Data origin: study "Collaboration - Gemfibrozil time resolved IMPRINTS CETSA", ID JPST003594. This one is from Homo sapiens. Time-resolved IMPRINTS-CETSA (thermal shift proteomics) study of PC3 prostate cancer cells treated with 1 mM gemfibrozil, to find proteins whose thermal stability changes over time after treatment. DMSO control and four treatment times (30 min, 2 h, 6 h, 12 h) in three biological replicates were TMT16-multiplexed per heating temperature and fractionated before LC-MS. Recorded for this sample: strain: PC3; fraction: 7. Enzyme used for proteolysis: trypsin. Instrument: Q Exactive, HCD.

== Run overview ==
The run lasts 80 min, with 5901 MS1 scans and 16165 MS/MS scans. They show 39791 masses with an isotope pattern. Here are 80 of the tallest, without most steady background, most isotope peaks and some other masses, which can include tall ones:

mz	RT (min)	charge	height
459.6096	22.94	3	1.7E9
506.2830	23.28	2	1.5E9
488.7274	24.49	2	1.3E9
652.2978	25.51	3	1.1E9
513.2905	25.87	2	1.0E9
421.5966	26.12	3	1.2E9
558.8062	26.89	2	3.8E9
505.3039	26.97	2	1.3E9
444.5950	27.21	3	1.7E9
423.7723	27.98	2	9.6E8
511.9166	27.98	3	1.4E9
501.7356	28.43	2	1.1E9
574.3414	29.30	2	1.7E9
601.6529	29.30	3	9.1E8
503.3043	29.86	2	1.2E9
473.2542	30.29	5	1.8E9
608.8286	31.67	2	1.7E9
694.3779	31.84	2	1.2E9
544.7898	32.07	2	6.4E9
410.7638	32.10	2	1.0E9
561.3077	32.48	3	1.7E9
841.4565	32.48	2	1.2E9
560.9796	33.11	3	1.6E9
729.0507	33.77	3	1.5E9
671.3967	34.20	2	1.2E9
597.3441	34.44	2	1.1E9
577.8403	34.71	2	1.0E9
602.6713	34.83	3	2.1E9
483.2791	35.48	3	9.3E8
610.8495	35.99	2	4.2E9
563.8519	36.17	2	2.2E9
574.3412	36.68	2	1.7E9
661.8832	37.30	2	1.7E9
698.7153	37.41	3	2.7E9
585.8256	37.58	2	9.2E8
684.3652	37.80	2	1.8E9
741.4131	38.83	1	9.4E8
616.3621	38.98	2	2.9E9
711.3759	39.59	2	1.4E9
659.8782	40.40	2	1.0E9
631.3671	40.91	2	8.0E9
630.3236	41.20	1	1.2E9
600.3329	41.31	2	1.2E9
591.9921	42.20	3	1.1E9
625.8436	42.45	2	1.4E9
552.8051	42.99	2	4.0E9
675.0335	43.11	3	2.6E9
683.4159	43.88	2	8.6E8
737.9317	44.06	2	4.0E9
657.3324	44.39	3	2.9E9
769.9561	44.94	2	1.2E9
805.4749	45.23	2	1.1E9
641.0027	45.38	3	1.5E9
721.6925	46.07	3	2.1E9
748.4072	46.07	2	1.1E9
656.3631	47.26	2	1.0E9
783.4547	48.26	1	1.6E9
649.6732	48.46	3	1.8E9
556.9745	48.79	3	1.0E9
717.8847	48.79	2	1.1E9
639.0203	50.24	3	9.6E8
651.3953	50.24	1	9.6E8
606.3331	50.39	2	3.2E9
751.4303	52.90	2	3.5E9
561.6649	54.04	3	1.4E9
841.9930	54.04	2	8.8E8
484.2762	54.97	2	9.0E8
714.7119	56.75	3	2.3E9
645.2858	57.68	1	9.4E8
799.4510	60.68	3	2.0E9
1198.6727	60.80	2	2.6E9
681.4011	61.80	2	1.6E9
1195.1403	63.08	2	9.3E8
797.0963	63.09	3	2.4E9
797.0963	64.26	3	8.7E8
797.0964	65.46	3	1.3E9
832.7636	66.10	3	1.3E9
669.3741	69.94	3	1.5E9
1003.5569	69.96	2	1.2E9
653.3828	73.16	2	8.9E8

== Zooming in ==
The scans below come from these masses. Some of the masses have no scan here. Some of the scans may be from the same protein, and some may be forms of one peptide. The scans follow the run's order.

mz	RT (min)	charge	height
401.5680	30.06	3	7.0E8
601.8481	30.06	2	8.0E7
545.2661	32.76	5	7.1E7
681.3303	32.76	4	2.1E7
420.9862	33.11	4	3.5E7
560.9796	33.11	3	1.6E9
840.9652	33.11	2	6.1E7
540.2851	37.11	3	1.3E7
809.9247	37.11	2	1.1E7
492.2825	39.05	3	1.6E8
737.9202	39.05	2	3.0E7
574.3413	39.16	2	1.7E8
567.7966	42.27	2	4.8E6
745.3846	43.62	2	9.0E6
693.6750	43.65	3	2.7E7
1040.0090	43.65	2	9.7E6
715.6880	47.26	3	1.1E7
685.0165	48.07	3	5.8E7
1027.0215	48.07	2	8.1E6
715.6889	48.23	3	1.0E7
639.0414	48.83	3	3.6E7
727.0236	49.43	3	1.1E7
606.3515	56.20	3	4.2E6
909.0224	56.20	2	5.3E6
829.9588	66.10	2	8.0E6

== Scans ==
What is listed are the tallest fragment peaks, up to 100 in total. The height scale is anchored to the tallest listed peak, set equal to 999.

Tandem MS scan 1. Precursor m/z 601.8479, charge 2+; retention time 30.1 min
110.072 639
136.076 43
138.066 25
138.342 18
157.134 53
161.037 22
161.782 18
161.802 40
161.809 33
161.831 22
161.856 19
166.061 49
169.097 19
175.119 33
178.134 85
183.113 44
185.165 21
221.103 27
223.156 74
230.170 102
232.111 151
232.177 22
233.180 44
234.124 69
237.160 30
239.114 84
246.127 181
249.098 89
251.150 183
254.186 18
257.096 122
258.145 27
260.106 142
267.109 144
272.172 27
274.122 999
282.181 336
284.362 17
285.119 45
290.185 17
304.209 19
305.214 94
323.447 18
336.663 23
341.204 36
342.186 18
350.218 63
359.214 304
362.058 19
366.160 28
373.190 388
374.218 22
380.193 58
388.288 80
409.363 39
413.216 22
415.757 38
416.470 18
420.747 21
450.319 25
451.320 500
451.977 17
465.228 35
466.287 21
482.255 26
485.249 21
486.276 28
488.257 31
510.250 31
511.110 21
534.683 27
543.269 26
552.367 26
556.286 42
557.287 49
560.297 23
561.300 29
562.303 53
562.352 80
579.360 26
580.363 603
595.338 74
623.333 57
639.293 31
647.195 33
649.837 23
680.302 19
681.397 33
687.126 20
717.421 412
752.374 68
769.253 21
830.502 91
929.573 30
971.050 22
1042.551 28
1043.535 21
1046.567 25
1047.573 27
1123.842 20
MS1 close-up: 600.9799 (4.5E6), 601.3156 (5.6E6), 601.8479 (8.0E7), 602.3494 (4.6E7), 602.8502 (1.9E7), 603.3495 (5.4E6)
Explained peaks:
| m/z | ion |
|---|---|
| 274.12 | b2 |
| 110.07 | immonium H |
| 580.36 | y2 |
| 451.32 | y1 |
| 717.42 | y3 |
| 373.19 | b3 |
| 251.15 | int(LH) |
| 246.13 | a2 |
| 232.11 | int(C[Carbamidomethyl]V-CO) |
| 267.11 | int(HE) |
| 260.11 | int(C[Carbamidomethyl]V) |
| 305.21 | tag ion |
| 830.50 | y4 |
| 249.10 | int(HE-H2O) |
| 239.11 | int(HE-CO) |
| 562.35 | y2-H2O |
| 223.16 | int(LH-CO) |
| 595.34 | a5 |
| 752.37 | b6 |
| 350.22 | int(VLH) |
| 380.19 | int(LHE) |
| 623.33 | b5 |
| 415.76 | y4++ |
| 510.25 | int(C[Carbamidomethyl]VLH) |
| 929.57 | y5 |
| 486.28 | b4 |
Rank 1: LC[Carbamidomethyl]VLHEK[TMTpro]
How sure: high, 90%
Protein: Albumin (ALB, P02769, Bos taurus), a common contaminant

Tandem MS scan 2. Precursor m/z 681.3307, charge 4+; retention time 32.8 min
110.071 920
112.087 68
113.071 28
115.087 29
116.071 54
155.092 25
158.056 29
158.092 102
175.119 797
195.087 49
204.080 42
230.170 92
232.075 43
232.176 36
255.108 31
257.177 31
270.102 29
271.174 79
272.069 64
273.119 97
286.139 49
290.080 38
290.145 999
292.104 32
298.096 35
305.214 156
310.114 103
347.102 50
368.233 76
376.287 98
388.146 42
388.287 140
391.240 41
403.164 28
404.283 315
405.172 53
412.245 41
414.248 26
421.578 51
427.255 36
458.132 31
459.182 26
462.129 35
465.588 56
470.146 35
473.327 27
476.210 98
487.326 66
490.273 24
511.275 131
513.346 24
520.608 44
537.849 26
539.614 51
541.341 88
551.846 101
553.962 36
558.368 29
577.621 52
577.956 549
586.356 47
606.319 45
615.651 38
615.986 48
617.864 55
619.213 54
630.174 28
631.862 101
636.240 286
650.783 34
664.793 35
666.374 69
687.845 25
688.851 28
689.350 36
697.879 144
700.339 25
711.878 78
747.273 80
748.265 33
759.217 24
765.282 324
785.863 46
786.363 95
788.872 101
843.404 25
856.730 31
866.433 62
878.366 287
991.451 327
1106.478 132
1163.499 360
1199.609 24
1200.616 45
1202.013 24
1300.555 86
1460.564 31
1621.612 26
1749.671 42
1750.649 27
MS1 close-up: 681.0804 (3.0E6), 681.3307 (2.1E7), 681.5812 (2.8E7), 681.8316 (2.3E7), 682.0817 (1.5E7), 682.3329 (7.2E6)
Explained peaks:
| m/z | ion |
|---|---|
| 290.15 | y2 |
| 110.07 | immonium H |
| 175.12 | y1 |
| 577.96 | b9+++ |
| 1163.50 | y10 |
| 991.45 | y8 |
| 765.28 | y6 |
| 404.28 | b1 |
| 878.37 | y7 |
| 636.24 | y5 |
| 305.21 | tag ion |
| 1106.48 | y9 |
| 310.11 | y5-NH3++ |
| 158.09 | y1-NH3 |
| 631.86 | b5++ |
| 551.85 | b4++ |
| 376.29 | a1 |
| 476.21 | y4 |
| 273.12 | y2-NH3 |
| 541.34 | b2 |
| 1300.56 | y11 |
| 747.27 | y6-H2O |
| 271.17 | b2++ |
| 711.88 | b6++ |
| 368.23 | b4+++ |
| 112.09 | immonium R-NH3 |
| 487.33 | b3++ |
| 272.07 | int(EC[Carbamidomethyl]-H2O) |
| 866.43 | b9++ |
| 619.21 | y5-NH3 |
| 405.17 | y3 |
| 539.61 | b8+++ |
| 421.58 | b5+++ |
| 347.10 | int(C[Carbamidomethyl]AD) |
| 286.14 | int(GDL) |
| 195.09 | int(HG) |
| 615.99 | b10+++ 13C |
| 520.61 | b7+++ |
| 232.08 | int(C[Carbamidomethyl]A) |
| 204.08 | int(C[Carbamidomethyl]A-CO) |
| 388.15 | y3-NH3 |
| 1749.67 | y14 |
| 615.65 | b10+++ |
| 290.08 | int(EC[Carbamidomethyl]) |
| 462.13 | int(C[Carbamidomethyl]ADD) |
| 298.10 | int(C[Carbamidomethyl]H) |
| 470.15 | int(C[Carbamidomethyl]HGD) |
| 650.78 | y11++ |
| 270.10 | int(C[Carbamidomethyl]H-CO) |
| 403.16 | int(LEC[Carbamidomethyl]) |
| 459.18 | y4-NH3 |
| 513.35 | a2 |
Rank 1: [TMTpro]-VHK[TMTpro]EC[Carbamidomethyl]C[Carbamidomethyl]HGDLLEC[Carbamidomethyl]ADDR
How sure: very high, 99%
Protein: Albumin (ALB, P02769, Bos taurus), a common contaminant

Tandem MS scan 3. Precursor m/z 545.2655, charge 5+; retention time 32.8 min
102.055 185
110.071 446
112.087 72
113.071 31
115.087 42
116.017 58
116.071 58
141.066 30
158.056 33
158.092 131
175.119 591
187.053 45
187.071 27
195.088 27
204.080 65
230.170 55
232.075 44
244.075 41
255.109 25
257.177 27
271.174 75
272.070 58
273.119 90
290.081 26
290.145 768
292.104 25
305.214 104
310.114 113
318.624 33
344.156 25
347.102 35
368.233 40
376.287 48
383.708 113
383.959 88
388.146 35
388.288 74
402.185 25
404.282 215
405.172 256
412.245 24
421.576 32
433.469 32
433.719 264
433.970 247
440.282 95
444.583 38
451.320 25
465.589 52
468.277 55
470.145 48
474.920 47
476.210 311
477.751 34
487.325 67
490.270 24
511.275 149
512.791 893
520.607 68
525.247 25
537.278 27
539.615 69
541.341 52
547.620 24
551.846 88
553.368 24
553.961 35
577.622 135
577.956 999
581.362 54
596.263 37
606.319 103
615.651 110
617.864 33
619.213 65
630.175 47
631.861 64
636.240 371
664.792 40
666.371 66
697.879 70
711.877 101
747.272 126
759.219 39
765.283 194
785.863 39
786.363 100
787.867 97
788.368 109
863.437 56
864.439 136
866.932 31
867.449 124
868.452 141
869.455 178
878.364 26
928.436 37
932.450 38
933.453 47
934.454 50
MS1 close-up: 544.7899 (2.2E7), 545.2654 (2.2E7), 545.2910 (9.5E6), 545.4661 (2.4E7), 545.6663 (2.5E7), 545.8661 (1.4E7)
The same neutral mass as scan 2, in a different charge state and at about the same time. Shared peaks include scan 2's b10+++, y1, y2, y3, y4, y5, y6 and y7.
Explained peaks:
| m/z | ion |
|---|---|
| 577.96 | b9+++ |
| 290.15 | y2 |
| 175.12 | y1 |
| 110.07 | immonium H |
| 636.24 | y5 |
| 476.21 | y4 |
| 405.17 | y3 |
| 404.28 | b1 |
| 765.28 | y6 |
| 102.06 | immonium E |
| 158.09 | y1-NH3 |
| 747.27 | y6-H2O |
| 310.11 | y5-NH3++ |
| 615.65 | b10+++ |
| 305.21 | tag ion |
| 711.88 | b6++ |
| 273.12 | y2-NH3 |
| 551.85 | b4++ |
| 271.17 | b2++ |
| 112.09 | immonium R-NH3 |
| 539.62 | b8+++ |
| 520.61 | b7+++ |
| 487.33 | b3++ |
| 204.08 | int(C[Carbamidomethyl]A-CO) |
| 619.21 | y5-NH3 |
| 631.86 | b5++ |
| 272.07 | int(EC[Carbamidomethyl]-H2O) |
| 541.34 | b2 |
| 376.29 | a1 |
| 470.15 | int(C[Carbamidomethyl]HGD) |
| 474.92 | b6+++ |
| 232.08 | int(C[Carbamidomethyl]A) |
| 368.23 | b4+++ |
| 388.15 | y3-NH3 |
| 347.10 | int(C[Carbamidomethyl]AD) |
| 318.62 | y5++ |
| 421.58 | b5+++ |
| 187.07 | int(AD) |
| 195.09 | int(HG) |
| 878.36 | y7 |
| 290.08 | int(EC[Carbamidomethyl]) |
Rank 1: [TMTpro]-VHK[TMTpro]EC[Carbamidomethyl]C[Carbamidomethyl]HGDLLEC[Carbamidomethyl]ADDR
How sure: very high, 99%
Protein: Albumin (ALB, P02769, Bos taurus), a common contaminant

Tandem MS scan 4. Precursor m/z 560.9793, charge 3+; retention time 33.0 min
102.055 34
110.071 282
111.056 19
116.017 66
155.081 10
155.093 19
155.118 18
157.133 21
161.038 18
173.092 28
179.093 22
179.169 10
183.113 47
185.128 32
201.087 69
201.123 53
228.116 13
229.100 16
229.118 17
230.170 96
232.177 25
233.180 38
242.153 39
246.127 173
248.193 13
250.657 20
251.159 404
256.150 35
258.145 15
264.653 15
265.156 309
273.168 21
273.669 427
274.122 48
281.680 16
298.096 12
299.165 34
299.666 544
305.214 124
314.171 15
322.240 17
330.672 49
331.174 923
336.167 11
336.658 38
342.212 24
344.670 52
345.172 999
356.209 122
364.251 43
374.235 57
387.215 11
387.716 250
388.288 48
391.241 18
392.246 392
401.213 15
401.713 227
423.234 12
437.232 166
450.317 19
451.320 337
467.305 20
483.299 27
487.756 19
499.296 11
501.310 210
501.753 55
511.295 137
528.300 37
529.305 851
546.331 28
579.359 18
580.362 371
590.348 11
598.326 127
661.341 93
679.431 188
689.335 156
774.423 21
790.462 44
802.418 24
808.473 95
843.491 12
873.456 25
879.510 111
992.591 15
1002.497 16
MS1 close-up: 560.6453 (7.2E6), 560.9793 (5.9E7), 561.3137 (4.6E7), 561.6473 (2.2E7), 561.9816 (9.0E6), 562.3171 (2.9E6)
Explained peaks:
| m/z | ion |
|---|---|
| 345.17 | b3++ |
| 529.31 | b2 |
| 392.25 | b1 |
| 580.36 | y2 |
| 451.32 | y1 |
| 265.16 | b2++ |
| 110.07 | immonium H |
| 401.71 | b4++ |
| 501.31 | a2 |
| 679.43 | y3 |
| 246.13 | int(C[Carbamidomethyl]I-CO) |
| 437.23 | b5++ |
| 689.34 | b3 |
| 511.30 | b2-H2O |
| 305.21 | tag ion |
| 879.51 | y5 |
| 808.47 | y4 |
| 661.34 | a3 |
| 201.09 | int(AE) |
| 501.75 | b6++ |
| 201.12 | int(EV-CO) |
| 274.12 | int(C[Carbamidomethyl]I) |
| 790.46 | y4-H2O |
| 364.25 | a1 |
| 256.15 | b2-H2O++ |
| 102.06 | immonium E |
| 185.13 | int(IA) |
| 173.09 | int(AE-CO) |
| 873.46 | b5 |
| 802.42 | b4 |
| 157.13 | int(IA-CO) |
| 774.42 | a4 |
| 229.12 | int(EV) |
| 1002.50 | b6 |
| 281.68 | y2-H2O++ |
| 314.17 | int(IAE) |
| 992.59 | y6 |
| 298.10 | int(HC[Carbamidomethyl]) |
| 336.17 | b3-H2O++ |
Rank 1: [TMTpro]-SHC[Carbamidomethyl]IAEVEK[TMTpro]
How sure: very high, 99%
Protein: Albumin (ALB, P02769, Bos taurus), a common contaminant

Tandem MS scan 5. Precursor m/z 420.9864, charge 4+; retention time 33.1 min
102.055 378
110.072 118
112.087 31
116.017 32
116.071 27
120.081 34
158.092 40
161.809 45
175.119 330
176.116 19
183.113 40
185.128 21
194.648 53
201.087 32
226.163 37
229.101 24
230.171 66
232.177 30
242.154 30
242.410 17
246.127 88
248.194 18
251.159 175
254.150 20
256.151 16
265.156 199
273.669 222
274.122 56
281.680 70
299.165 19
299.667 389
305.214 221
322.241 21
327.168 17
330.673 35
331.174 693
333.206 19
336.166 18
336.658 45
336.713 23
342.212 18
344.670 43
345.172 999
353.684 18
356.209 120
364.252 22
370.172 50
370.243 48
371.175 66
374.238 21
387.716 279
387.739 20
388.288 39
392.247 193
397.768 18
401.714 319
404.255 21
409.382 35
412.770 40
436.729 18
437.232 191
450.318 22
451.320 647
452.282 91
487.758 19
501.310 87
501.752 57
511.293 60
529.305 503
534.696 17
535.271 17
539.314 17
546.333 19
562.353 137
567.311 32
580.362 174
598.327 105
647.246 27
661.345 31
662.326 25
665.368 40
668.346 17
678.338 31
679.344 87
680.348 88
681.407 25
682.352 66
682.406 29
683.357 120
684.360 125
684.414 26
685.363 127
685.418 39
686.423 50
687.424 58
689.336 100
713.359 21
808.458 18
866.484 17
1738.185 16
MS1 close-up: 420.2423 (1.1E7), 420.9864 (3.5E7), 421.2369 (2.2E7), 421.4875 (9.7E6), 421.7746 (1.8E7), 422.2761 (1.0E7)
The same neutral mass as scan 4, at another charge and at about the same time. The peaks in common include that scan's b2++, b3, b3++, b4++, b5++, b6++, y1 and y2.
Explained peaks:
| m/z | ion |
|---|---|
| 345.17 | b3++ |
| 451.32 | y1 |
| 529.31 | b2 |
| 102.06 | immonium E |
| 401.71 | b4++ |
| 305.21 | tag ion |
| 265.16 | b2++ |
| 392.25 | b1 |
| 437.23 | b5++ |
| 580.36 | y2 |
| 562.35 | y2-H2O |
| 110.07 | immonium H |
| 689.34 | b3 |
| 246.13 | int(C[Carbamidomethyl]I-CO) |
| 501.31 | a2 |
| 281.68 | y2-H2O++ |
| 511.29 | b2-H2O |
| 501.75 | b6++ |
| 274.12 | int(C[Carbamidomethyl]I) |
| 226.16 | y1++ |
| 201.09 | int(AE) |
| 661.35 | a3 |
| 364.25 | a1 |
| 185.13 | int(IA) |
| 336.17 | b3-H2O++ |
| 256.15 | b2-H2O++ |
Rank 1: [TMTpro]-SHC[Carbamidomethyl]IAEVEK[TMTpro]
How sure: very high, 99%
Protein: Albumin (ALB, P02769, Bos taurus), a common contaminant

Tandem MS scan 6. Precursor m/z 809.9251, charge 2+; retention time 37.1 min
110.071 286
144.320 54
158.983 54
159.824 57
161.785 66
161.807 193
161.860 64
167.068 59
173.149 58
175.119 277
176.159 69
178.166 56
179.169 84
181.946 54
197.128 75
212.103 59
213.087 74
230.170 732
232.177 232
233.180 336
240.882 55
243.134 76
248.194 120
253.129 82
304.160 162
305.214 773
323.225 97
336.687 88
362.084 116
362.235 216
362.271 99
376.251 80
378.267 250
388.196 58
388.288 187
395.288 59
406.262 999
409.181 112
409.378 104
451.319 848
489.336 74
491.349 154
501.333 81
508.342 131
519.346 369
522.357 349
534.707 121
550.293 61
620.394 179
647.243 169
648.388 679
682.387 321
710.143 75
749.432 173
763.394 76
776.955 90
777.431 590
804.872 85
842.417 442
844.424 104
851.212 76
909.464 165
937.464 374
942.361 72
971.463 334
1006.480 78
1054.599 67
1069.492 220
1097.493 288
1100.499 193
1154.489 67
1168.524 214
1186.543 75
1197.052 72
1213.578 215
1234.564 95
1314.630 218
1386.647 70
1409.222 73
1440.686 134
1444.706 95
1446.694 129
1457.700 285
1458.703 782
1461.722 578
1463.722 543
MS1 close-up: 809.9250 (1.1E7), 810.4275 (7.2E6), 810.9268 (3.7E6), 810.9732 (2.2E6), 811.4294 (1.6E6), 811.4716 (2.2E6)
Explained peaks:
| m/z | ion |
|---|---|
| 406.26 | b1 |
| 451.32 | y1 |
| 305.21 | tag ion |
| 648.39 | b3 |
| 777.43 | b4 |
| 842.42 | y4 |
| 937.46 | b5 |
| 519.35 | b2 |
| 522.36 | y2 |
| 971.46 | y5 |
| 682.39 | y3 |
| 1097.49 | b6 |
| 378.27 | a1 |
| 1069.49 | a6 |
| 1213.58 | y7 |
| 1168.52 | b7 |
| 1100.50 | y6 |
| 620.39 | a3 |
| 749.43 | a4 |
| 909.46 | a5 |
| 491.35 | a2 |
| 501.33 | b2-H2O |
Rank 1: [TMTpro]-TLEEC[Carbamidomethyl]C[Carbamidomethyl]AK[TMTpro]
How sure: very high, 99%
Protein: Albumin (ALB, P02769, Bos taurus), a common contaminant

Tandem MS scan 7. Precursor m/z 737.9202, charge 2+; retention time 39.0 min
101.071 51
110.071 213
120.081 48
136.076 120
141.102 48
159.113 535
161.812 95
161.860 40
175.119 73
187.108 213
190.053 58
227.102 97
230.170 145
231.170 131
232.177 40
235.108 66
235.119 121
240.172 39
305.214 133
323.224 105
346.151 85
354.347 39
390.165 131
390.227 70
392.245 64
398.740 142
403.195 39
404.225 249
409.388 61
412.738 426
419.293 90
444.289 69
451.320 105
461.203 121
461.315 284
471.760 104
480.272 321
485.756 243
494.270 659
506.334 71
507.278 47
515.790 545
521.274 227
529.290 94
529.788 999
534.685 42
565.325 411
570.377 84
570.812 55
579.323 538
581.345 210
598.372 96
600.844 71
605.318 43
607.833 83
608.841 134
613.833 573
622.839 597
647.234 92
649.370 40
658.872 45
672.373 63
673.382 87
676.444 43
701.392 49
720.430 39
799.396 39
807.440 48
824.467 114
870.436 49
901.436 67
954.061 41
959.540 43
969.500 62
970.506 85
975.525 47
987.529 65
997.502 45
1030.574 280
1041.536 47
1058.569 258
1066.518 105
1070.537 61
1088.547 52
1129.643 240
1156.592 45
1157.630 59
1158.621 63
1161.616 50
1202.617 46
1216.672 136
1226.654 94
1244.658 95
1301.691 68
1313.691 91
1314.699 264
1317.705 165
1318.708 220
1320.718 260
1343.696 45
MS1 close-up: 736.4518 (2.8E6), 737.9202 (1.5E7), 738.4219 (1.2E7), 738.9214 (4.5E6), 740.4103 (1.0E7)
Explained peaks:
| m/z | ion |
|---|---|
| 529.79 | b6++ |
| 494.27 | b5++ |
| 622.84 | b8++ |
| 613.83 | b8-H2O++ |
| 579.32 | b7++ |
| 159.11 | int(VS-CO) |
| 461.32 | b1 |
| 1030.57 | a6 |
| 1058.57 | b6 |
| 485.76 | b5-NH3++ |
| 1129.64 | a7 |
| 521.27 | b6-NH3++ |
| 110.07 | immonium H |
| 187.11 | int(VS) |
| 581.35 | b2-NH3 |
| 1216.67 | a8 |
| 305.21 | tag ion |
| 390.17 | int(PEY) |
| 231.17 | y2 |
| 461.20 | int(PEYA) |
| 235.12 | int(HP) |
| 136.08 | immonium Y |
| 824.47 | b4 |
| 227.10 | int(PE) |
| 598.37 | b2 |
| 1244.66 | b8 |
| 1226.65 | b8-H2O |
| 970.51 | b5-NH3 |
| 570.38 | a2 |
| 235.11 | int(YA) |
| 987.53 | b5 |
| 672.37 | b9++ |
| 1157.63 | b7 |
| 570.81 | b7-NH3++ |
| 807.44 | b4-NH3 |
| 1041.54 | b6-NH3 |
| 959.54 | a5 |
Rank 1: [TMTpro]-RHPEYAVSVL
How sure: very high, 99%
Protein: Albumin (ALB, P02769, Bos taurus), a common contaminant

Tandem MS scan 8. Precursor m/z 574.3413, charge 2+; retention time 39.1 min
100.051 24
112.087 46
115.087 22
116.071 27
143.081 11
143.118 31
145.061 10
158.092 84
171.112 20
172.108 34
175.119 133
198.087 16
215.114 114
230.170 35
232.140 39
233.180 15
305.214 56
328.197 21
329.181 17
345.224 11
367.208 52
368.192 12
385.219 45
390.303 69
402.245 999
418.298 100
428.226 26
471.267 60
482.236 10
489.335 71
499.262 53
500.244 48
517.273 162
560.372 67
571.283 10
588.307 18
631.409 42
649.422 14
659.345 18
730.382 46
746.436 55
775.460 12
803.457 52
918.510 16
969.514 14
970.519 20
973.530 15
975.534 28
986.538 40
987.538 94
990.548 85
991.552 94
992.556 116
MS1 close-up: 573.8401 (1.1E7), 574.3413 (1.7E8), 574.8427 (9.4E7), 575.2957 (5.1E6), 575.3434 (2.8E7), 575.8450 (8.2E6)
Explained peaks:
| m/z | ion |
|---|---|
| 402.25 | y4 |
| 517.27 | y5 |
| 175.12 | y1 |
| 215.11 | y2-NH3 |
| 418.30 | b1 |
| 158.09 | y1-NH3 |
| 489.34 | b2 |
| 390.30 | a1 |
| 560.37 | b3 |
| 305.21 | tag ion |
| 746.44 | b5 |
| 803.46 | b6 |
| 500.24 | y5-NH3 |
| 730.38 | y8 |
| 112.09 | immonium R-NH3 |
| 385.22 | y4-NH3 |
| 631.41 | b4 |
| 232.14 | y2 |
| 143.12 | int(GI-CO) |
| 115.09 | int(AA-CO) |
| 328.20 | y3-NH3 |
| 171.11 | int(GI) |
| 659.35 | y7 |
| 588.31 | y6 |
| 775.46 | a6 |
| 143.08 | int(AA) |
| 345.22 | y3 |
| 571.28 | y6-NH3 |
Rank 1: [TMTpro]-IAAAN[Deamidated]GIGR
How sure: very high, 99%
Protein: Phosphoglucomutase-1 (PGM1, P36871)

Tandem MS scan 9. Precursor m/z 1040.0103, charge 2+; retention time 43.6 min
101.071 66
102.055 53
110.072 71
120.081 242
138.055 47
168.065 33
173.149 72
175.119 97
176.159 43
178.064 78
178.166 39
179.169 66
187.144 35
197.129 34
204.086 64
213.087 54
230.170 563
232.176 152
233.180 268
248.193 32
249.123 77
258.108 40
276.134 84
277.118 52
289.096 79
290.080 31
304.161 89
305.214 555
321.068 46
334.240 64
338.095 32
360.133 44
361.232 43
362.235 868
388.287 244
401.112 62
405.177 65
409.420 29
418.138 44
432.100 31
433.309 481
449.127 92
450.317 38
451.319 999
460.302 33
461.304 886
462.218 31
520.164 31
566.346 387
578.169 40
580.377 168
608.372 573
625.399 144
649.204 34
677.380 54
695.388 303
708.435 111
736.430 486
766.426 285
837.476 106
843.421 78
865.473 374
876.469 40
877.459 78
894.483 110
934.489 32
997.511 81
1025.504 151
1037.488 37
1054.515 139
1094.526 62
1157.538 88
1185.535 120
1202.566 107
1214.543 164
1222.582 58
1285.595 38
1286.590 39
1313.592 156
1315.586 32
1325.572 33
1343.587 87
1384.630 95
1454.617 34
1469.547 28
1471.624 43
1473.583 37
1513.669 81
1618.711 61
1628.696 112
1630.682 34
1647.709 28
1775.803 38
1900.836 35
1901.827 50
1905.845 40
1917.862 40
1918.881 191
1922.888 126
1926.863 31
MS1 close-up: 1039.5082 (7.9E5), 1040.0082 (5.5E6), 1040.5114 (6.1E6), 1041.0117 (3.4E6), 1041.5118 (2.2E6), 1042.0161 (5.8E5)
Explained peaks:
| m/z | ion |
|---|---|
| 451.32 | y1 |
| 461.30 | b2 |
| 362.24 | b1 |
| 608.37 | b3 |
| 305.21 | tag ion |
| 736.43 | b4 |
| 433.31 | a2 |
| 566.35 | y2 |
| 865.47 | b5 |
| 695.39 | y3 |
| 766.43 | y4 |
| 120.08 | immonium F |
| 580.38 | a3 |
| 1214.54 | y7 |
| 1313.59 | b8 |
| 1025.50 | b6 |
| 1054.52 | y6 |
| 1185.54 | b7 |
| 1628.70 | b11 |
| 708.44 | a4 |
| 894.48 | y5 |
| 837.48 | a5 |
| 1384.63 | b9 |
| 449.13 | int(C[Carbamidomethyl]C[Carbamidomethyl]Q) |
| 1157.54 | a7 |
| 1343.59 | y8 |
| 276.13 | int(FQ) |
| 1513.67 | b10 |
| 997.51 | a6 |
| 289.10 | int(C[Carbamidomethyl]Q) |
| 877.46 | y5-NH3 |
| 101.07 | immonium Q |
| 405.18 | int(FQE) |
| 334.24 | a1 |
| 1618.71 | y10 |
| 677.38 | y3-H2O |
| 102.06 | immonium E |
| 321.07 | int(C[Carbamidomethyl]C[Carbamidomethyl]) |
| 360.13 | int(C[Carbamidomethyl]QA) |
| 418.14 | int(QEC[Carbamidomethyl]) |
| 578.17 | int(QEC[Carbamidomethyl]C[Carbamidomethyl]) |
| 876.47 | y5-H2O |
| 258.11 | int(QE) |
| 1286.59 | a8 13C |
| 1285.60 | a8 |
| 1037.49 | y6-NH3 |
| 1454.62 | y9-NH3 |
| 1325.57 | y8-H2O |
| 290.08 | int(EC[Carbamidomethyl]) |
| 520.16 | int(C[Carbamidomethyl]C[Carbamidomethyl]QA) |
Rank 1: [TMTpro]-GVFQEC[Carbamidomethyl]C[Carbamidomethyl]QAEDK[TMTpro]
How sure: very high, 99%
Protein: Albumin (ALB, P02769, Bos taurus), a common contaminant

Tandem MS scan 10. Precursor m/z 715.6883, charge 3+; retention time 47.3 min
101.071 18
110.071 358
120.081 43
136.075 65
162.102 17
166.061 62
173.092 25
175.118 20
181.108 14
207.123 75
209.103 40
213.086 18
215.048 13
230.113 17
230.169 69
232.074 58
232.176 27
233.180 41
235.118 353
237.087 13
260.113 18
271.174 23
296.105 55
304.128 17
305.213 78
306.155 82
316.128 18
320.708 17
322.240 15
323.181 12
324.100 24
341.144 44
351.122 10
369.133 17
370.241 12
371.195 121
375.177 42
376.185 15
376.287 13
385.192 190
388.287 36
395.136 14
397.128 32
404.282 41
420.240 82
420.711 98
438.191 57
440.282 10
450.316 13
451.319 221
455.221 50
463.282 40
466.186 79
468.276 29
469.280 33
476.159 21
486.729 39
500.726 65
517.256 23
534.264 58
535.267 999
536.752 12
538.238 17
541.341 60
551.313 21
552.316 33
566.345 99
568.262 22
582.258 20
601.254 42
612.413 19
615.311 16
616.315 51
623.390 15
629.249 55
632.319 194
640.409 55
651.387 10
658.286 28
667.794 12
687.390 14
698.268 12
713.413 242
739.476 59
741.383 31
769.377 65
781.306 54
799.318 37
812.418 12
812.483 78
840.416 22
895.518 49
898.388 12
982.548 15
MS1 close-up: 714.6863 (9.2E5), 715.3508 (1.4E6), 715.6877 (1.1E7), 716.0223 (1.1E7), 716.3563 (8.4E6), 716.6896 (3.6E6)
Explained peaks:
| m/z | ion |
|---|---|
| 535.27 | b2 |
| 110.07 | immonium H |
| 235.12 | int(PH) |
| 713.41 | y3 |
| 451.32 | y1 |
| 632.32 | b3 |
| 385.19 | b4++ |
| 566.35 | y2 |
| 420.71 | b5++ |
| 420.24 | b1 |
| 306.16 | int(PHA) |
| 466.19 | int(PHAC[Carbamidomethyl]) |
| 812.48 | y4 |
| 305.21 | tag ion |
| 207.12 | int(PH-CO) |
| 500.73 | b6++ |
| 136.08 | immonium Y |
| 769.38 | b4 |
| 232.07 | int(AC[Carbamidomethyl]) |
| 296.11 | int(C[Carbamidomethyl]Y-CO) |
| 629.25 | int(PHAC[Carbamidomethyl]Y) |
| 895.52 | y5 |
| 120.08 | immonium F |
| 209.10 | int(HA) |
| 741.38 | a4 |
| 658.29 | b9-H2O++ |
| 324.10 | int(C[Carbamidomethyl]Y) |
| 517.26 | b2-H2O |
| 840.42 | b5 |
| 582.26 | b7++ |
| 213.09 | int(DP) |
| 369.13 | int(HAC[Carbamidomethyl]) |
| 376.19 | b4-H2O++ |
| 982.55 | y6 |
| 181.11 | int(HA-CO) |
| 395.14 | int(AC[Carbamidomethyl]Y) |
| 812.42 | a5 |
Rank 1: [TMTpro]-DDPHAC[Carbamidomethyl]YST[Dehydrated]VFDK[TMTpro]
How sure: high, 85%
Lower-ranked matches: [TMTpro]-DDPHAC[Carbamidomethyl]YS[Dehydrated]TVFDK[TMTpro] - very low, 5%
The site of the modification is ambiguous.
Protein: Albumin (ALB, P02769, Bos taurus), a common contaminant

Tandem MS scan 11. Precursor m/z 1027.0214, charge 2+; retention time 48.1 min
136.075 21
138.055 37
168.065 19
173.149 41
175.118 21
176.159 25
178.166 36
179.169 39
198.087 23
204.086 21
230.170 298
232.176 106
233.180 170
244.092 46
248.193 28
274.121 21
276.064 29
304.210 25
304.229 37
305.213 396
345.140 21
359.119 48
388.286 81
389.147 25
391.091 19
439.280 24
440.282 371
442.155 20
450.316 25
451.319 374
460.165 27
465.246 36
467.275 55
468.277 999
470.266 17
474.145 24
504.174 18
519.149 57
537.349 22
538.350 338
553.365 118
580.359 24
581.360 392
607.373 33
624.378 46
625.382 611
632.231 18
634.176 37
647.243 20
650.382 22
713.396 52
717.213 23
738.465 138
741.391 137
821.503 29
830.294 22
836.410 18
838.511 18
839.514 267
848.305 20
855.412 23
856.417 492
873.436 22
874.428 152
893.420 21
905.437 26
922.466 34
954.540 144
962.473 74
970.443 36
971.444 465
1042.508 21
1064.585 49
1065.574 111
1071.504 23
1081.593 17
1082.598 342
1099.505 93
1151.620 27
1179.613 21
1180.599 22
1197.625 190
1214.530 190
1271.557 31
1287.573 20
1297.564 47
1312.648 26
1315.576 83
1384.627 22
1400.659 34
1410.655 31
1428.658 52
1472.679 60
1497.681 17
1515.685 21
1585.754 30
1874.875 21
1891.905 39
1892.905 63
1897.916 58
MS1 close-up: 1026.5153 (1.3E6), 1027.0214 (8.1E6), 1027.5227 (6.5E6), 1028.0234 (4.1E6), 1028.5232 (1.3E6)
Explained peaks:
| m/z | ion |
|---|---|
| 468.28 | b1 |
| 625.38 | y3 |
| 856.42 | b4 |
| 971.44 | b5 |
| 305.21 | tag ion |
| 581.36 | b2 |
| 451.32 | y1 |
| 440.28 | a1 |
| 1082.60 | y7 |
| 538.35 | y2 |
| 839.51 | y5 |
| 1214.53 | b7 |
| 1197.63 | y8 |
| 954.54 | y6 |
| 738.47 | y4 |
| 741.39 | b3 |
| 553.37 | a2 |
| 1065.57 | y7-NH3 |
| 1099.51 | b6 |
| 1315.58 | b8 |
| 1472.68 | y10 |
| 519.15 | int(C[Carbamidomethyl]DN[Deamidated]Q) |
| 713.40 | a3 |
| 1428.66 | b9 |
| 1064.59 | y7-H2O |
| 359.12 | int(DN[Deamidated]Q) |
| 1297.56 | b8-H2O |
| 244.09 | int(N[Deamidated]Q) |
| 1400.66 | a9 |
| 607.37 | y3-H2O |
| 1410.66 | b9-H2O |
| 1585.75 | y11 |
| 821.50 | y5-H2O |
| 276.06 | int(C[Carbamidomethyl]D) |
| 460.17 | int(N[Deamidated]QDT) |
| 1312.65 | y9 |
| 389.15 | int(IC[Carbamidomethyl]D) |
| 474.15 | int(DN[Deamidated]QD) |
| 1071.50 | a6 |
| 1180.60 | y8-NH3 |
| 274.12 | int(IC[Carbamidomethyl]) |
| 136.08 | immonium Y |
| 345.14 | int(QDT) |
| 1179.61 | y8-H2O |
| 1515.69 | b10 |
| 1287.57 | a8 |
| 391.09 | int(C[Carbamidomethyl]DN[Deamidated]) |
| 504.17 | int(IC[Carbamidomethyl]DN[Deamidated]) |
| 1497.68 | b10-H2O |
Rank 1: [TMTpro]-YIC[Carbamidomethyl]DN[Deamidated]QDTISSK[TMTpro]
How sure: very high, 99%
Protein: Albumin (ALB, P02769, Bos taurus), a common contaminant

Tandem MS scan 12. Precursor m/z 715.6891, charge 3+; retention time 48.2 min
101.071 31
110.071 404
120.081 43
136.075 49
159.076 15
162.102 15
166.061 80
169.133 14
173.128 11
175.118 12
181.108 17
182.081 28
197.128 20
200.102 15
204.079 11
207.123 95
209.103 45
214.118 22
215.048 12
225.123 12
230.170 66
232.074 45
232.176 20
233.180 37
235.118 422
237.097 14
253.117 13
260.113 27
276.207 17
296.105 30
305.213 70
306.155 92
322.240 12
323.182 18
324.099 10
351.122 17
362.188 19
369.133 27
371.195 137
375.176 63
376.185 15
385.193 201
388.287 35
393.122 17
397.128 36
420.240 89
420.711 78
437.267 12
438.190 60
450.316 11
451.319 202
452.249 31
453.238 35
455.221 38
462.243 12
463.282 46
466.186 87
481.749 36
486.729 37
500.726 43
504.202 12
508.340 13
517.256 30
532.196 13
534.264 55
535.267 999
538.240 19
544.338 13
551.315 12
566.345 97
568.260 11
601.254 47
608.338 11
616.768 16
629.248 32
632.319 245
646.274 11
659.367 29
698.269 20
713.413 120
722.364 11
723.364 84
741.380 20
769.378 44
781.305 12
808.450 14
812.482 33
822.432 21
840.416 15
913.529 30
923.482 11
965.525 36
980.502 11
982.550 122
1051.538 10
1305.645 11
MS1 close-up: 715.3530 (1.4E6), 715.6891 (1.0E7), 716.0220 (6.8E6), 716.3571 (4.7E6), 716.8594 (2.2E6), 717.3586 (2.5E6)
The same precursor as scan 10. A modification may sit on another residue here, which would move the fragments between the two sites. Recurring here: scan 10's b5, b5++, b6++, y1, y2, y3, y4 and y6.
Explained peaks:
| m/z | ion |
|---|---|
| 535.27 | b2 |
| 235.12 | int(PH) |
| 110.07 | immonium H |
| 632.32 | b3 |
| 451.32 | y1 |
| 385.19 | b4++ |
| 982.55 | y6 |
| 713.41 | y3 |
| 566.35 | y2 |
| 207.12 | int(PH-CO) |
| 306.16 | int(PHA) |
| 420.24 | b1 |
| 466.19 | int(PHAC[Carbamidomethyl]) |
| 420.71 | b5++ |
| 305.21 | tag ion |
| 136.08 | immonium Y |
| 232.07 | int(AC[Carbamidomethyl]) |
| 209.10 | int(HA) |
| 769.38 | b4 |
| 500.73 | b6++ |
| 120.08 | immonium F |
| 965.53 | y6-NH3 |
| 812.48 | y4 |
| 629.25 | int(PHAC[Carbamidomethyl]Y) |
| 913.53 | y5 |
| 517.26 | b2-H2O |
| 296.11 | int(C[Carbamidomethyl]Y-CO) |
| 369.13 | int(HAC[Carbamidomethyl]) |
| 741.38 | a4 |
| 698.27 | int(PHAC[Carbamidomethyl]YS[Dehydrated]) |
| 393.12 | int(C[Carbamidomethyl]YS[Dehydrated]) |
| 181.11 | int(HA-CO) |
| 616.77 | b8++ |
| 840.42 | b5 |
| 376.19 | b4-H2O++ |
| 532.20 | int(HAC[Carbamidomethyl]Y) |
| 204.08 | int(AC[Carbamidomethyl]-CO) |
| 1305.65 | y8 |
| 324.10 | int(C[Carbamidomethyl]Y) |
Rank 1: [TMTpro]-DDPHAC[Carbamidomethyl]YS[Dehydrated]TVFDK[TMTpro]
How sure: high, 90%
Protein: Albumin (ALB, P02769, Bos taurus), a common contaminant

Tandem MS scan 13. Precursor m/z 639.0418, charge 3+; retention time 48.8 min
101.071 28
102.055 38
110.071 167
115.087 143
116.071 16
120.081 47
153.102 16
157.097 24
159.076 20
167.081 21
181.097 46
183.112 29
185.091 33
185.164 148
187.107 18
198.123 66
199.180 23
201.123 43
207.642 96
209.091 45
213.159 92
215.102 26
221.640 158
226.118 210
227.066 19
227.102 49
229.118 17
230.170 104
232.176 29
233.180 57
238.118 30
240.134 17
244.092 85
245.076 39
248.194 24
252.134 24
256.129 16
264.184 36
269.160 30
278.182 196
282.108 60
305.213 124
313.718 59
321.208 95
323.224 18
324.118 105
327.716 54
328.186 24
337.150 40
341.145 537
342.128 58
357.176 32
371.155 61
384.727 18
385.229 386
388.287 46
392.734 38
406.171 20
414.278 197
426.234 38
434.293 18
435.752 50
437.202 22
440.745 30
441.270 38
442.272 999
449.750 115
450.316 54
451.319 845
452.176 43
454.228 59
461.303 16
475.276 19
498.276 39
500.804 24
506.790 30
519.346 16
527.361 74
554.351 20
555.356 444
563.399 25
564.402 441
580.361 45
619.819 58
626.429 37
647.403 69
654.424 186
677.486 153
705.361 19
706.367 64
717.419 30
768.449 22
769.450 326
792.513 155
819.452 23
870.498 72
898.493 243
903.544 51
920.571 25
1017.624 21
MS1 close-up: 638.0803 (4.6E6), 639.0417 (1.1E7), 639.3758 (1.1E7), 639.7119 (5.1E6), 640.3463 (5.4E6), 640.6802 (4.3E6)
Explained peaks:
| m/z | ion |
|---|---|
| 442.27 | b1 |
| 451.32 | y1 |
| 341.15 | int(PQN[Deamidated]) |
| 555.36 | b2 |
| 564.40 | y2 |
| 385.23 | b4++ |
| 769.45 | b4 |
| 898.49 | b5 |
| 226.12 | int(PQ) |
| 414.28 | a1 |
| 278.18 | b2++ |
| 654.42 | b3 |
| 110.07 | immonium H |
| 221.64 | b1++ |
| 792.51 | y4 |
| 677.49 | y3 |
| 185.16 | int(LV-CO) |
| 305.21 | tag ion |
| 449.75 | b5++ |
| 324.12 | int(DEP-H2O) |
| 213.16 | int(LV) |
| 244.09 | int(QN[Deamidated]) |
| 527.36 | a2 |
| 870.50 | a5 |
| 198.12 | int(PQ-CO) |
| 454.23 | int(PQN[Deamidated]L) |
| 342.13 | int(DEP) |
| 619.82 | b8++ |
| 327.72 | b3++ |
| 903.54 | y5-NH3 |
| 227.10 | int(EP) |
| 209.09 | int(EP-H2O) |
| 201.12 | int(N[Deamidated]L-CO) |
| 498.28 | b6++ |
| 245.08 | int(DE) |
| 102.06 | immonium E |
| 626.43 | a3 |
| 357.18 | int(QN[Deamidated]L) |
| 440.75 | b5-H2O++ |
| 101.07 | immonium Q |
| 215.10 | int(VD) |
| 920.57 | y5 |
| 500.80 | y6-NH3++ |
| 328.19 | int(LVD) |
| 1017.62 | y6 |
| 227.07 | int(DE-H2O) |
| 434.29 | y1-NH3 |
| 187.11 | int(VD-CO) |
| 229.12 | int(N[Deamidated]L) |
Rank 1: [TMTpro]-HLVDEPQN[Deamidated]LIK[TMTpro]
How sure: very high, 99%
Protein: Albumin (ALB, P02769, Bos taurus), a common contaminant

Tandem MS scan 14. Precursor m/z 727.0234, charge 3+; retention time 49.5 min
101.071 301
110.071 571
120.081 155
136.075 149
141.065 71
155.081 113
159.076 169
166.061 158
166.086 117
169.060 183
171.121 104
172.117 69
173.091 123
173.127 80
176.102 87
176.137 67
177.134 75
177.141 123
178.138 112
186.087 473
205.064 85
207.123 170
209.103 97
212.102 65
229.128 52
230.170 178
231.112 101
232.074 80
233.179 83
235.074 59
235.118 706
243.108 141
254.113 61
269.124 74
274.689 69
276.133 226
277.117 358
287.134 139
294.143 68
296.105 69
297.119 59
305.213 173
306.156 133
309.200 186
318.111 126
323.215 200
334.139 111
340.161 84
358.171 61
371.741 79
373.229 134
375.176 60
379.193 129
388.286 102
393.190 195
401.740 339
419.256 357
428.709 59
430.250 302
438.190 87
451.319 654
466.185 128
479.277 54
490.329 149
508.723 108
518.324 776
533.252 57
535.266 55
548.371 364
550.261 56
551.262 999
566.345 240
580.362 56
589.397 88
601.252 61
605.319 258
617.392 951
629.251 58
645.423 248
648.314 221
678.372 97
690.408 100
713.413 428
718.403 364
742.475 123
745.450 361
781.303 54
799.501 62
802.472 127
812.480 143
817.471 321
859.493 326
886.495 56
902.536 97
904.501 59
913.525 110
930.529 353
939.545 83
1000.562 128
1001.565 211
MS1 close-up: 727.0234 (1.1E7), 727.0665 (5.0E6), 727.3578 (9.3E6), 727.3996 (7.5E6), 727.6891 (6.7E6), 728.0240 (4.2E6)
Explained peaks:
| m/z | ion |
|---|---|
| 451.32 | y1 |
| 110.07 | immonium H |
| 713.41 | y3 |
| 566.35 | y2 |
| 648.31 | b3 |
| 393.19 | b4++ |
| 305.21 | tag ion |
| 120.08 | immonium F |
| 136.08 | immonium Y |
| 812.48 | y4 |
| 1000.56 | y6 |
| 913.53 | y5 |
| 508.72 | b6++ |
| 428.71 | b5++ |
| 535.27 | b2 |
Rank 1: [TMTpro]-DDP[Oxidation]HAC[Carbamidomethyl]YSTVFDK[TMTpro]
How sure: very low, 35%
Lower-ranked matches: something unlisted - moderate, 65%
Protein: Albumin (ALB, P02769, Bos taurus), a common contaminant, if the peptide is right

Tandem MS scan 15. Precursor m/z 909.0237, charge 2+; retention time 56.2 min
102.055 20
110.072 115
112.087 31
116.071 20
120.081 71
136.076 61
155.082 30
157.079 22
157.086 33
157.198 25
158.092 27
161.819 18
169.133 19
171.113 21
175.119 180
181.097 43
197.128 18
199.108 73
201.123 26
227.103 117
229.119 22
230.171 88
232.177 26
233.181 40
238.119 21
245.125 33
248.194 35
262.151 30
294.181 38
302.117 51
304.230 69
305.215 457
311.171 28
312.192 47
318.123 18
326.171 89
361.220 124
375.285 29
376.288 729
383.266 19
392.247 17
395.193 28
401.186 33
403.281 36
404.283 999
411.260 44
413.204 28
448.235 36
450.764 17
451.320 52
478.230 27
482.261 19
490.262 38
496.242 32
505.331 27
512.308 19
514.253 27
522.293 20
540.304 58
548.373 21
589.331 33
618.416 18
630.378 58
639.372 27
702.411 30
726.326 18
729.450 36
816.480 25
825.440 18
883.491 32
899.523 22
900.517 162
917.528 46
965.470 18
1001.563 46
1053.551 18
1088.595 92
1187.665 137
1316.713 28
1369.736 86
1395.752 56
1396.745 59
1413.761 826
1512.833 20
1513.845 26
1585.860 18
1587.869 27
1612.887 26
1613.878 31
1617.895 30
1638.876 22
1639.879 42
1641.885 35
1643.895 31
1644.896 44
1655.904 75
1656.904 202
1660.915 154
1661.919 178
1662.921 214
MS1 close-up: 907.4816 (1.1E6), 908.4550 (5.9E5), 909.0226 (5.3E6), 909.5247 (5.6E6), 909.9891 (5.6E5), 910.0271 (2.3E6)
Explained peaks:
| m/z | ion |
|---|---|
| 404.28 | b1 |
| 1413.76 | y13 |
| 376.29 | a1 |
| 305.22 | tag ion |
| 175.12 | y1 |
| 900.52 | y8 |
| 1187.67 | y11 |
| 361.22 | y3 |
| 227.10 | int(PQ[Deamidated]) |
| 1088.60 | y10 |
| 326.17 | int(PQ[Deamidated]V) |
| 199.11 | int(TP) |
| 1396.75 | y13-NH3 |
| 540.30 | int(PTLVE) |
| 630.38 | b3 |
| 1395.75 | y13-H2O |
| 312.19 | int(PTL) |
| 917.53 | b6 |
| 1001.56 | y9 |
| 411.26 | int(PTLV) |
| 181.10 | int(TP-H2O) |
| 490.26 | y4 |
| 294.18 | int(PTL-H2O) |
| 729.45 | b4 |
| 589.33 | y5 |
| 245.13 | y2-NH3 |
| 883.49 | y8-NH3 |
| 112.09 | immonium R-NH3 |
| 262.15 | y2 |
| 702.41 | y6 |
| 413.20 | int(PQ[Deamidated]VS) |
| 1316.71 | y12 |
| 158.09 | y1-NH3 |
| 514.25 | int(PQ[Deamidated]VST) |
| 639.37 | int(PTLVEV) |
| 201.12 | int(Q[Deamidated]V-CO) |
| 816.48 | b5 |
| 899.52 | b6-H2O |
| 229.12 | int(Q[Deamidated]V) |
| 171.11 | int(TP-CO) |
| 102.06 | immonium E |
| 450.76 | y8++ |
Rank 1: [TMTpro]-VPQ[Deamidated]VSTPTLVEVSR
How sure: very high, 99%
Protein: Albumin (ALB, P02769, Bos taurus), a common contaminant

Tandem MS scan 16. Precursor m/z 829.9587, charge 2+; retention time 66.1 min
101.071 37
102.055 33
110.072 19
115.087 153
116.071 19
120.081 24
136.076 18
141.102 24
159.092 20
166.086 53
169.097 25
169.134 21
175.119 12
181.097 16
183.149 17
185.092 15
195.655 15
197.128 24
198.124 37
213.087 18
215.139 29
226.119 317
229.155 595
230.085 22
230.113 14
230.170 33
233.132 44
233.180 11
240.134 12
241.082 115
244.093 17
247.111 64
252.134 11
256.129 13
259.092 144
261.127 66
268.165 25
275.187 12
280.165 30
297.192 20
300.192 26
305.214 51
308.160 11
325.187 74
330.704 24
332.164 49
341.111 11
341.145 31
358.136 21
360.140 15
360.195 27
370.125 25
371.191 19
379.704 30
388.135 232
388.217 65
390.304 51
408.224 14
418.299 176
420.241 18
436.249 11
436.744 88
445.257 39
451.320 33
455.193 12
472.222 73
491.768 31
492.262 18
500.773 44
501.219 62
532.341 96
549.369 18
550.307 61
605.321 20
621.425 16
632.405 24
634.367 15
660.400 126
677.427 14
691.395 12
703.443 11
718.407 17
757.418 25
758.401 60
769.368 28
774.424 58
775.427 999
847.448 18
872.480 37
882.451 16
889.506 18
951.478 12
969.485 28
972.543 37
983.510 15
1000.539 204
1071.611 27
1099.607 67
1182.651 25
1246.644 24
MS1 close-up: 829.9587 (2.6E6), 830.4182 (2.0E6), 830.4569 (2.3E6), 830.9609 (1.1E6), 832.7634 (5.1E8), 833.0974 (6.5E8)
Explained peaks:
| m/z | ion |
|---|---|
| 775.43 | b4 |
| 229.16 | y2 |
| 226.12 | int(PQ) |
| 1000.54 | b6 |
| 418.30 | b1 |
| 660.40 | b3 |
| 532.34 | b2 |
| 325.19 | int(PQV) |
| 472.22 | int(PQVM[Oxidation]) |
| 1099.61 | b7 |
| 261.13 | int(M[Oxidation]L) |
| 247.11 | int(VM[Oxidation]) |
| 758.40 | b4-NH3 |
| 390.30 | a1 |
| 305.21 | tag ion |
| 332.16 | int(M[Oxidation]LA) |
| 233.13 | int(M[Oxidation]L-CO) |
| 972.54 | a6 |
| 872.48 | b5 |
| 198.12 | int(PQ-CO) |
| 101.07 | immonium Q |
| 341.15 | int(QDP) |
| 1071.61 | a7 |
| 360.20 | int(VM[Oxidation]L) |
| 300.19 | y3 |
| 1182.65 | b8-CH4SO |
| 169.10 | int(AP) |
| 757.42 | b4-H2O |
| 141.10 | int(AP-CO) |
| 632.41 | a3 |
| 1246.64 | b8 |
| 358.14 | int(NQD) |
| 213.09 | int(DP) |
| 244.09 | int(QD) |
| 983.51 | b6-NH3 |
| 185.09 | int(DP-CO) |
Rank 1: [TMTpro]-INQDPQVM[Oxidation]LAPL
How sure: very high, 99%
Protein: Phosphoglucomutase-1 (PGM1, P36871)

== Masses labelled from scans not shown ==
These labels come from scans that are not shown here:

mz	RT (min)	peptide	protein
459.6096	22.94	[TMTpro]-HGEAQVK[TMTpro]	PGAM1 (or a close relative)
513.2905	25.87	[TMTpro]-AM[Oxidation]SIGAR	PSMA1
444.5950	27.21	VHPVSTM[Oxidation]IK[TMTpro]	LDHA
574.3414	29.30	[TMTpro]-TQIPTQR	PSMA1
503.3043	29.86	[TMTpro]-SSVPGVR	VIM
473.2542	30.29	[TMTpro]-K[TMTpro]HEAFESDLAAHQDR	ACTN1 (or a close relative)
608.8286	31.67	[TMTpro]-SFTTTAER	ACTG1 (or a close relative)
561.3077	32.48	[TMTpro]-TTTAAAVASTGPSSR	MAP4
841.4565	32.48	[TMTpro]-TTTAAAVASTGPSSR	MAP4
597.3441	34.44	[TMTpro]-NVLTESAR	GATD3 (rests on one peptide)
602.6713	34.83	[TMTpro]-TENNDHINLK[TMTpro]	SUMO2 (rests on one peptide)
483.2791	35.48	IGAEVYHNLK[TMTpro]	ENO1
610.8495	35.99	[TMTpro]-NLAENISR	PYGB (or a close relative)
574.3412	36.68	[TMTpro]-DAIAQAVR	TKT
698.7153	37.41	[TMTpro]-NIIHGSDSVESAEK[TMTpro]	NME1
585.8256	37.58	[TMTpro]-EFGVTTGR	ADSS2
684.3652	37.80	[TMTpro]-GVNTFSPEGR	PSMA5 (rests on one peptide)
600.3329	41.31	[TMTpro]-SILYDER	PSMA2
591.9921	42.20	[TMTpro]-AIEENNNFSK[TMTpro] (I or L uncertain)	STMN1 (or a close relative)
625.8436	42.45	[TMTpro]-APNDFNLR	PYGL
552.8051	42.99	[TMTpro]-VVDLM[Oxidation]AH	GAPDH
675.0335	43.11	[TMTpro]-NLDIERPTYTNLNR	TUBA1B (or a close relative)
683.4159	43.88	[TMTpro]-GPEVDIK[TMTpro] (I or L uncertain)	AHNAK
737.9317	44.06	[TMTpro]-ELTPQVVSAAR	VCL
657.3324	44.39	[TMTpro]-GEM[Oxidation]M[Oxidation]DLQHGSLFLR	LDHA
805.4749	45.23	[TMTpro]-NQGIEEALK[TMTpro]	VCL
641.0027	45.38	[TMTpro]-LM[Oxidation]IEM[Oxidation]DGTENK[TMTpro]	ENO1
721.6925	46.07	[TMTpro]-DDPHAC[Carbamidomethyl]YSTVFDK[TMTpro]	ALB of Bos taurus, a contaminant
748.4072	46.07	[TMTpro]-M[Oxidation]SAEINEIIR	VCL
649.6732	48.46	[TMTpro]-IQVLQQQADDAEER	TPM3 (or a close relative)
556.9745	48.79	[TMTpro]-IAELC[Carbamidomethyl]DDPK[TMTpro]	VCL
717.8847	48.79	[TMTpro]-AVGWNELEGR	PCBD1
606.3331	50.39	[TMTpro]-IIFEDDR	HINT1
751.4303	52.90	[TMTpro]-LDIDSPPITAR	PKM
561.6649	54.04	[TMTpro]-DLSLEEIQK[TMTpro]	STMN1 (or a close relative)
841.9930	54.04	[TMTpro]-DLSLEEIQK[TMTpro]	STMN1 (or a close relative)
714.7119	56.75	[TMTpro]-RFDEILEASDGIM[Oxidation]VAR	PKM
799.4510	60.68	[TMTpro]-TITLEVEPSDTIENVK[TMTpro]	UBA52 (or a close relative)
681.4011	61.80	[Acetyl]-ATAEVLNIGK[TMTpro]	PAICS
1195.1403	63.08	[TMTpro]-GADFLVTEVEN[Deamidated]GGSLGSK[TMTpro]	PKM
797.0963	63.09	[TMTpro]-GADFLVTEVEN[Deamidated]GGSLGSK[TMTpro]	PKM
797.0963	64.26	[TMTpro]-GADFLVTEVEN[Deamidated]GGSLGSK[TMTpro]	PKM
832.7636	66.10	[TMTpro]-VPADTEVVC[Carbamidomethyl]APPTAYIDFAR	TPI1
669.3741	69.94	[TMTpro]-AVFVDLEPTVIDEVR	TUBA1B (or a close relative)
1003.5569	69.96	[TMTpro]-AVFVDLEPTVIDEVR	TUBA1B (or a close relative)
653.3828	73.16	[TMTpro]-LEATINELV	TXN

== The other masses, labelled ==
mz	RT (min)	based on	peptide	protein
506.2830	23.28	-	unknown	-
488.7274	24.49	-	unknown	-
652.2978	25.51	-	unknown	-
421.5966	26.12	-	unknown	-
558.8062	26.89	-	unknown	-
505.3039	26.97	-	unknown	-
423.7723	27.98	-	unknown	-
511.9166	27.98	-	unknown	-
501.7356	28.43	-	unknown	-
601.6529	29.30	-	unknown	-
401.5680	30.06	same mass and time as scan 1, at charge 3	LC[Carbamidomethyl]VLHEK[TMTpro]	ALB of Bos taurus, a contaminant
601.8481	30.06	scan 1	LC[Carbamidomethyl]VLHEK[TMTpro]	ALB of Bos taurus, a contaminant
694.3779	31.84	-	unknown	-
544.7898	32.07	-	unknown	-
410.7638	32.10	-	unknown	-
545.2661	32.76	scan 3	[TMTpro]-VHK[TMTpro]EC[Carbamidomethyl]C[Carbamidomethyl]HGDLLEC[Carbamidomethyl]ADDR	ALB of Bos taurus, a contaminant
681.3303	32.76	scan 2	[TMTpro]-VHK[TMTpro]EC[Carbamidomethyl]C[Carbamidomethyl]HGDLLEC[Carbamidomethyl]ADDR	ALB of Bos taurus, a contaminant
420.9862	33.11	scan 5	[TMTpro]-SHC[Carbamidomethyl]IAEVEK[TMTpro]	ALB of Bos taurus, a contaminant
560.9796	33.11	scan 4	[TMTpro]-SHC[Carbamidomethyl]IAEVEK[TMTpro]	ALB of Bos taurus, a contaminant
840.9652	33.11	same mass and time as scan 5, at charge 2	[TMTpro]-SHC[Carbamidomethyl]IAEVEK[TMTpro]	ALB of Bos taurus, a contaminant
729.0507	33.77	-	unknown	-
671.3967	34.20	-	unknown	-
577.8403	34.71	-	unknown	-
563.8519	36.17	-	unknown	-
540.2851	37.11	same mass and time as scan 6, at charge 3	[TMTpro]-TLEEC[Carbamidomethyl]C[Carbamidomethyl]AK[TMTpro]	ALB of Bos taurus, a contaminant
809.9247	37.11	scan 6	[TMTpro]-TLEEC[Carbamidomethyl]C[Carbamidomethyl]AK[TMTpro]	ALB of Bos taurus, a contaminant
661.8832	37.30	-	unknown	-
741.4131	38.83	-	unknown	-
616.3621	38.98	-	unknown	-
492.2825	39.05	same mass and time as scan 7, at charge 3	[TMTpro]-RHPEYAVSVL	ALB of Bos taurus, a contaminant
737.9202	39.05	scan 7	[TMTpro]-RHPEYAVSVL	ALB of Bos taurus, a contaminant
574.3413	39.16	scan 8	[TMTpro]-IAAAN[Deamidated]GIGR	PGM1
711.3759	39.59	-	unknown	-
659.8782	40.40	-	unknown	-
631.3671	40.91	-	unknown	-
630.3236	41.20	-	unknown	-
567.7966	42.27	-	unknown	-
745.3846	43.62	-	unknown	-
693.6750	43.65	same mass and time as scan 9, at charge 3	[TMTpro]-GVFQEC[Carbamidomethyl]C[Carbamidomethyl]QAEDK[TMTpro]	ALB of Bos taurus, a contaminant
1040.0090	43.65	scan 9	[TMTpro]-GVFQEC[Carbamidomethyl]C[Carbamidomethyl]QAEDK[TMTpro]	ALB of Bos taurus, a contaminant
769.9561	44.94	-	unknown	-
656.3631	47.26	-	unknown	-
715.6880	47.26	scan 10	[TMTpro]-DDPHAC[Carbamidomethyl]YST[Dehydrated]VFDK[TMTpro] (site uncertain)	ALB of Bos taurus, a contaminant
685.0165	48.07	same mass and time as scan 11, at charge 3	[TMTpro]-YIC[Carbamidomethyl]DN[Deamidated]QDTISSK[TMTpro]	ALB of Bos taurus, a contaminant
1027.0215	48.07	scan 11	[TMTpro]-YIC[Carbamidomethyl]DN[Deamidated]QDTISSK[TMTpro]	ALB of Bos taurus, a contaminant
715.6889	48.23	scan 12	[TMTpro]-DDPHAC[Carbamidomethyl]YS[Dehydrated]TVFDK[TMTpro]	ALB of Bos taurus, a contaminant
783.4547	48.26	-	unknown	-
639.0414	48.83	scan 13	[TMTpro]-HLVDEPQN[Deamidated]LIK[TMTpro]	ALB of Bos taurus, a contaminant
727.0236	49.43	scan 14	[TMTpro]-DDP[Oxidation]HAC[Carbamidomethyl]YSTVFDK[TMTpro] (only a guess)	ALB of Bos taurus, a contaminant, if the peptide is right
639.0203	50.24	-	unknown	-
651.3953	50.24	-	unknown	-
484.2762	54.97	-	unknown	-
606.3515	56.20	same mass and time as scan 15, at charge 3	[TMTpro]-VPQ[Deamidated]VSTPTLVEVSR	ALB of Bos taurus, a contaminant
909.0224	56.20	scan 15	[TMTpro]-VPQ[Deamidated]VSTPTLVEVSR	ALB of Bos taurus, a contaminant
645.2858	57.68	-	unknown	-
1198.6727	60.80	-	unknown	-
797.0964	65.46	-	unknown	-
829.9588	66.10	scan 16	[TMTpro]-INQDPQVM[Oxidation]LAPL	PGM1

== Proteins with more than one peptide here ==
- Scans 1, 2, 3, 4, 5, 6, 7, 9, 10, 11, 12, 13 and 15: 10 peptides of Albumin (ALB, P02769, Bos taurus), a common contaminant. These scans cover residues 186-197, 264-280, 286-297, 310-318, 360-369, 379-399, 402-412, 438-451 and 483-489 of its 607 residues. Scan 14 may belong here too.
- Scans 8 and 16: 2 peptides of Phosphoglucomutase-1 (PGM1, P36871). These scans cover residues 77-85 and 528-539 of its 562 residues.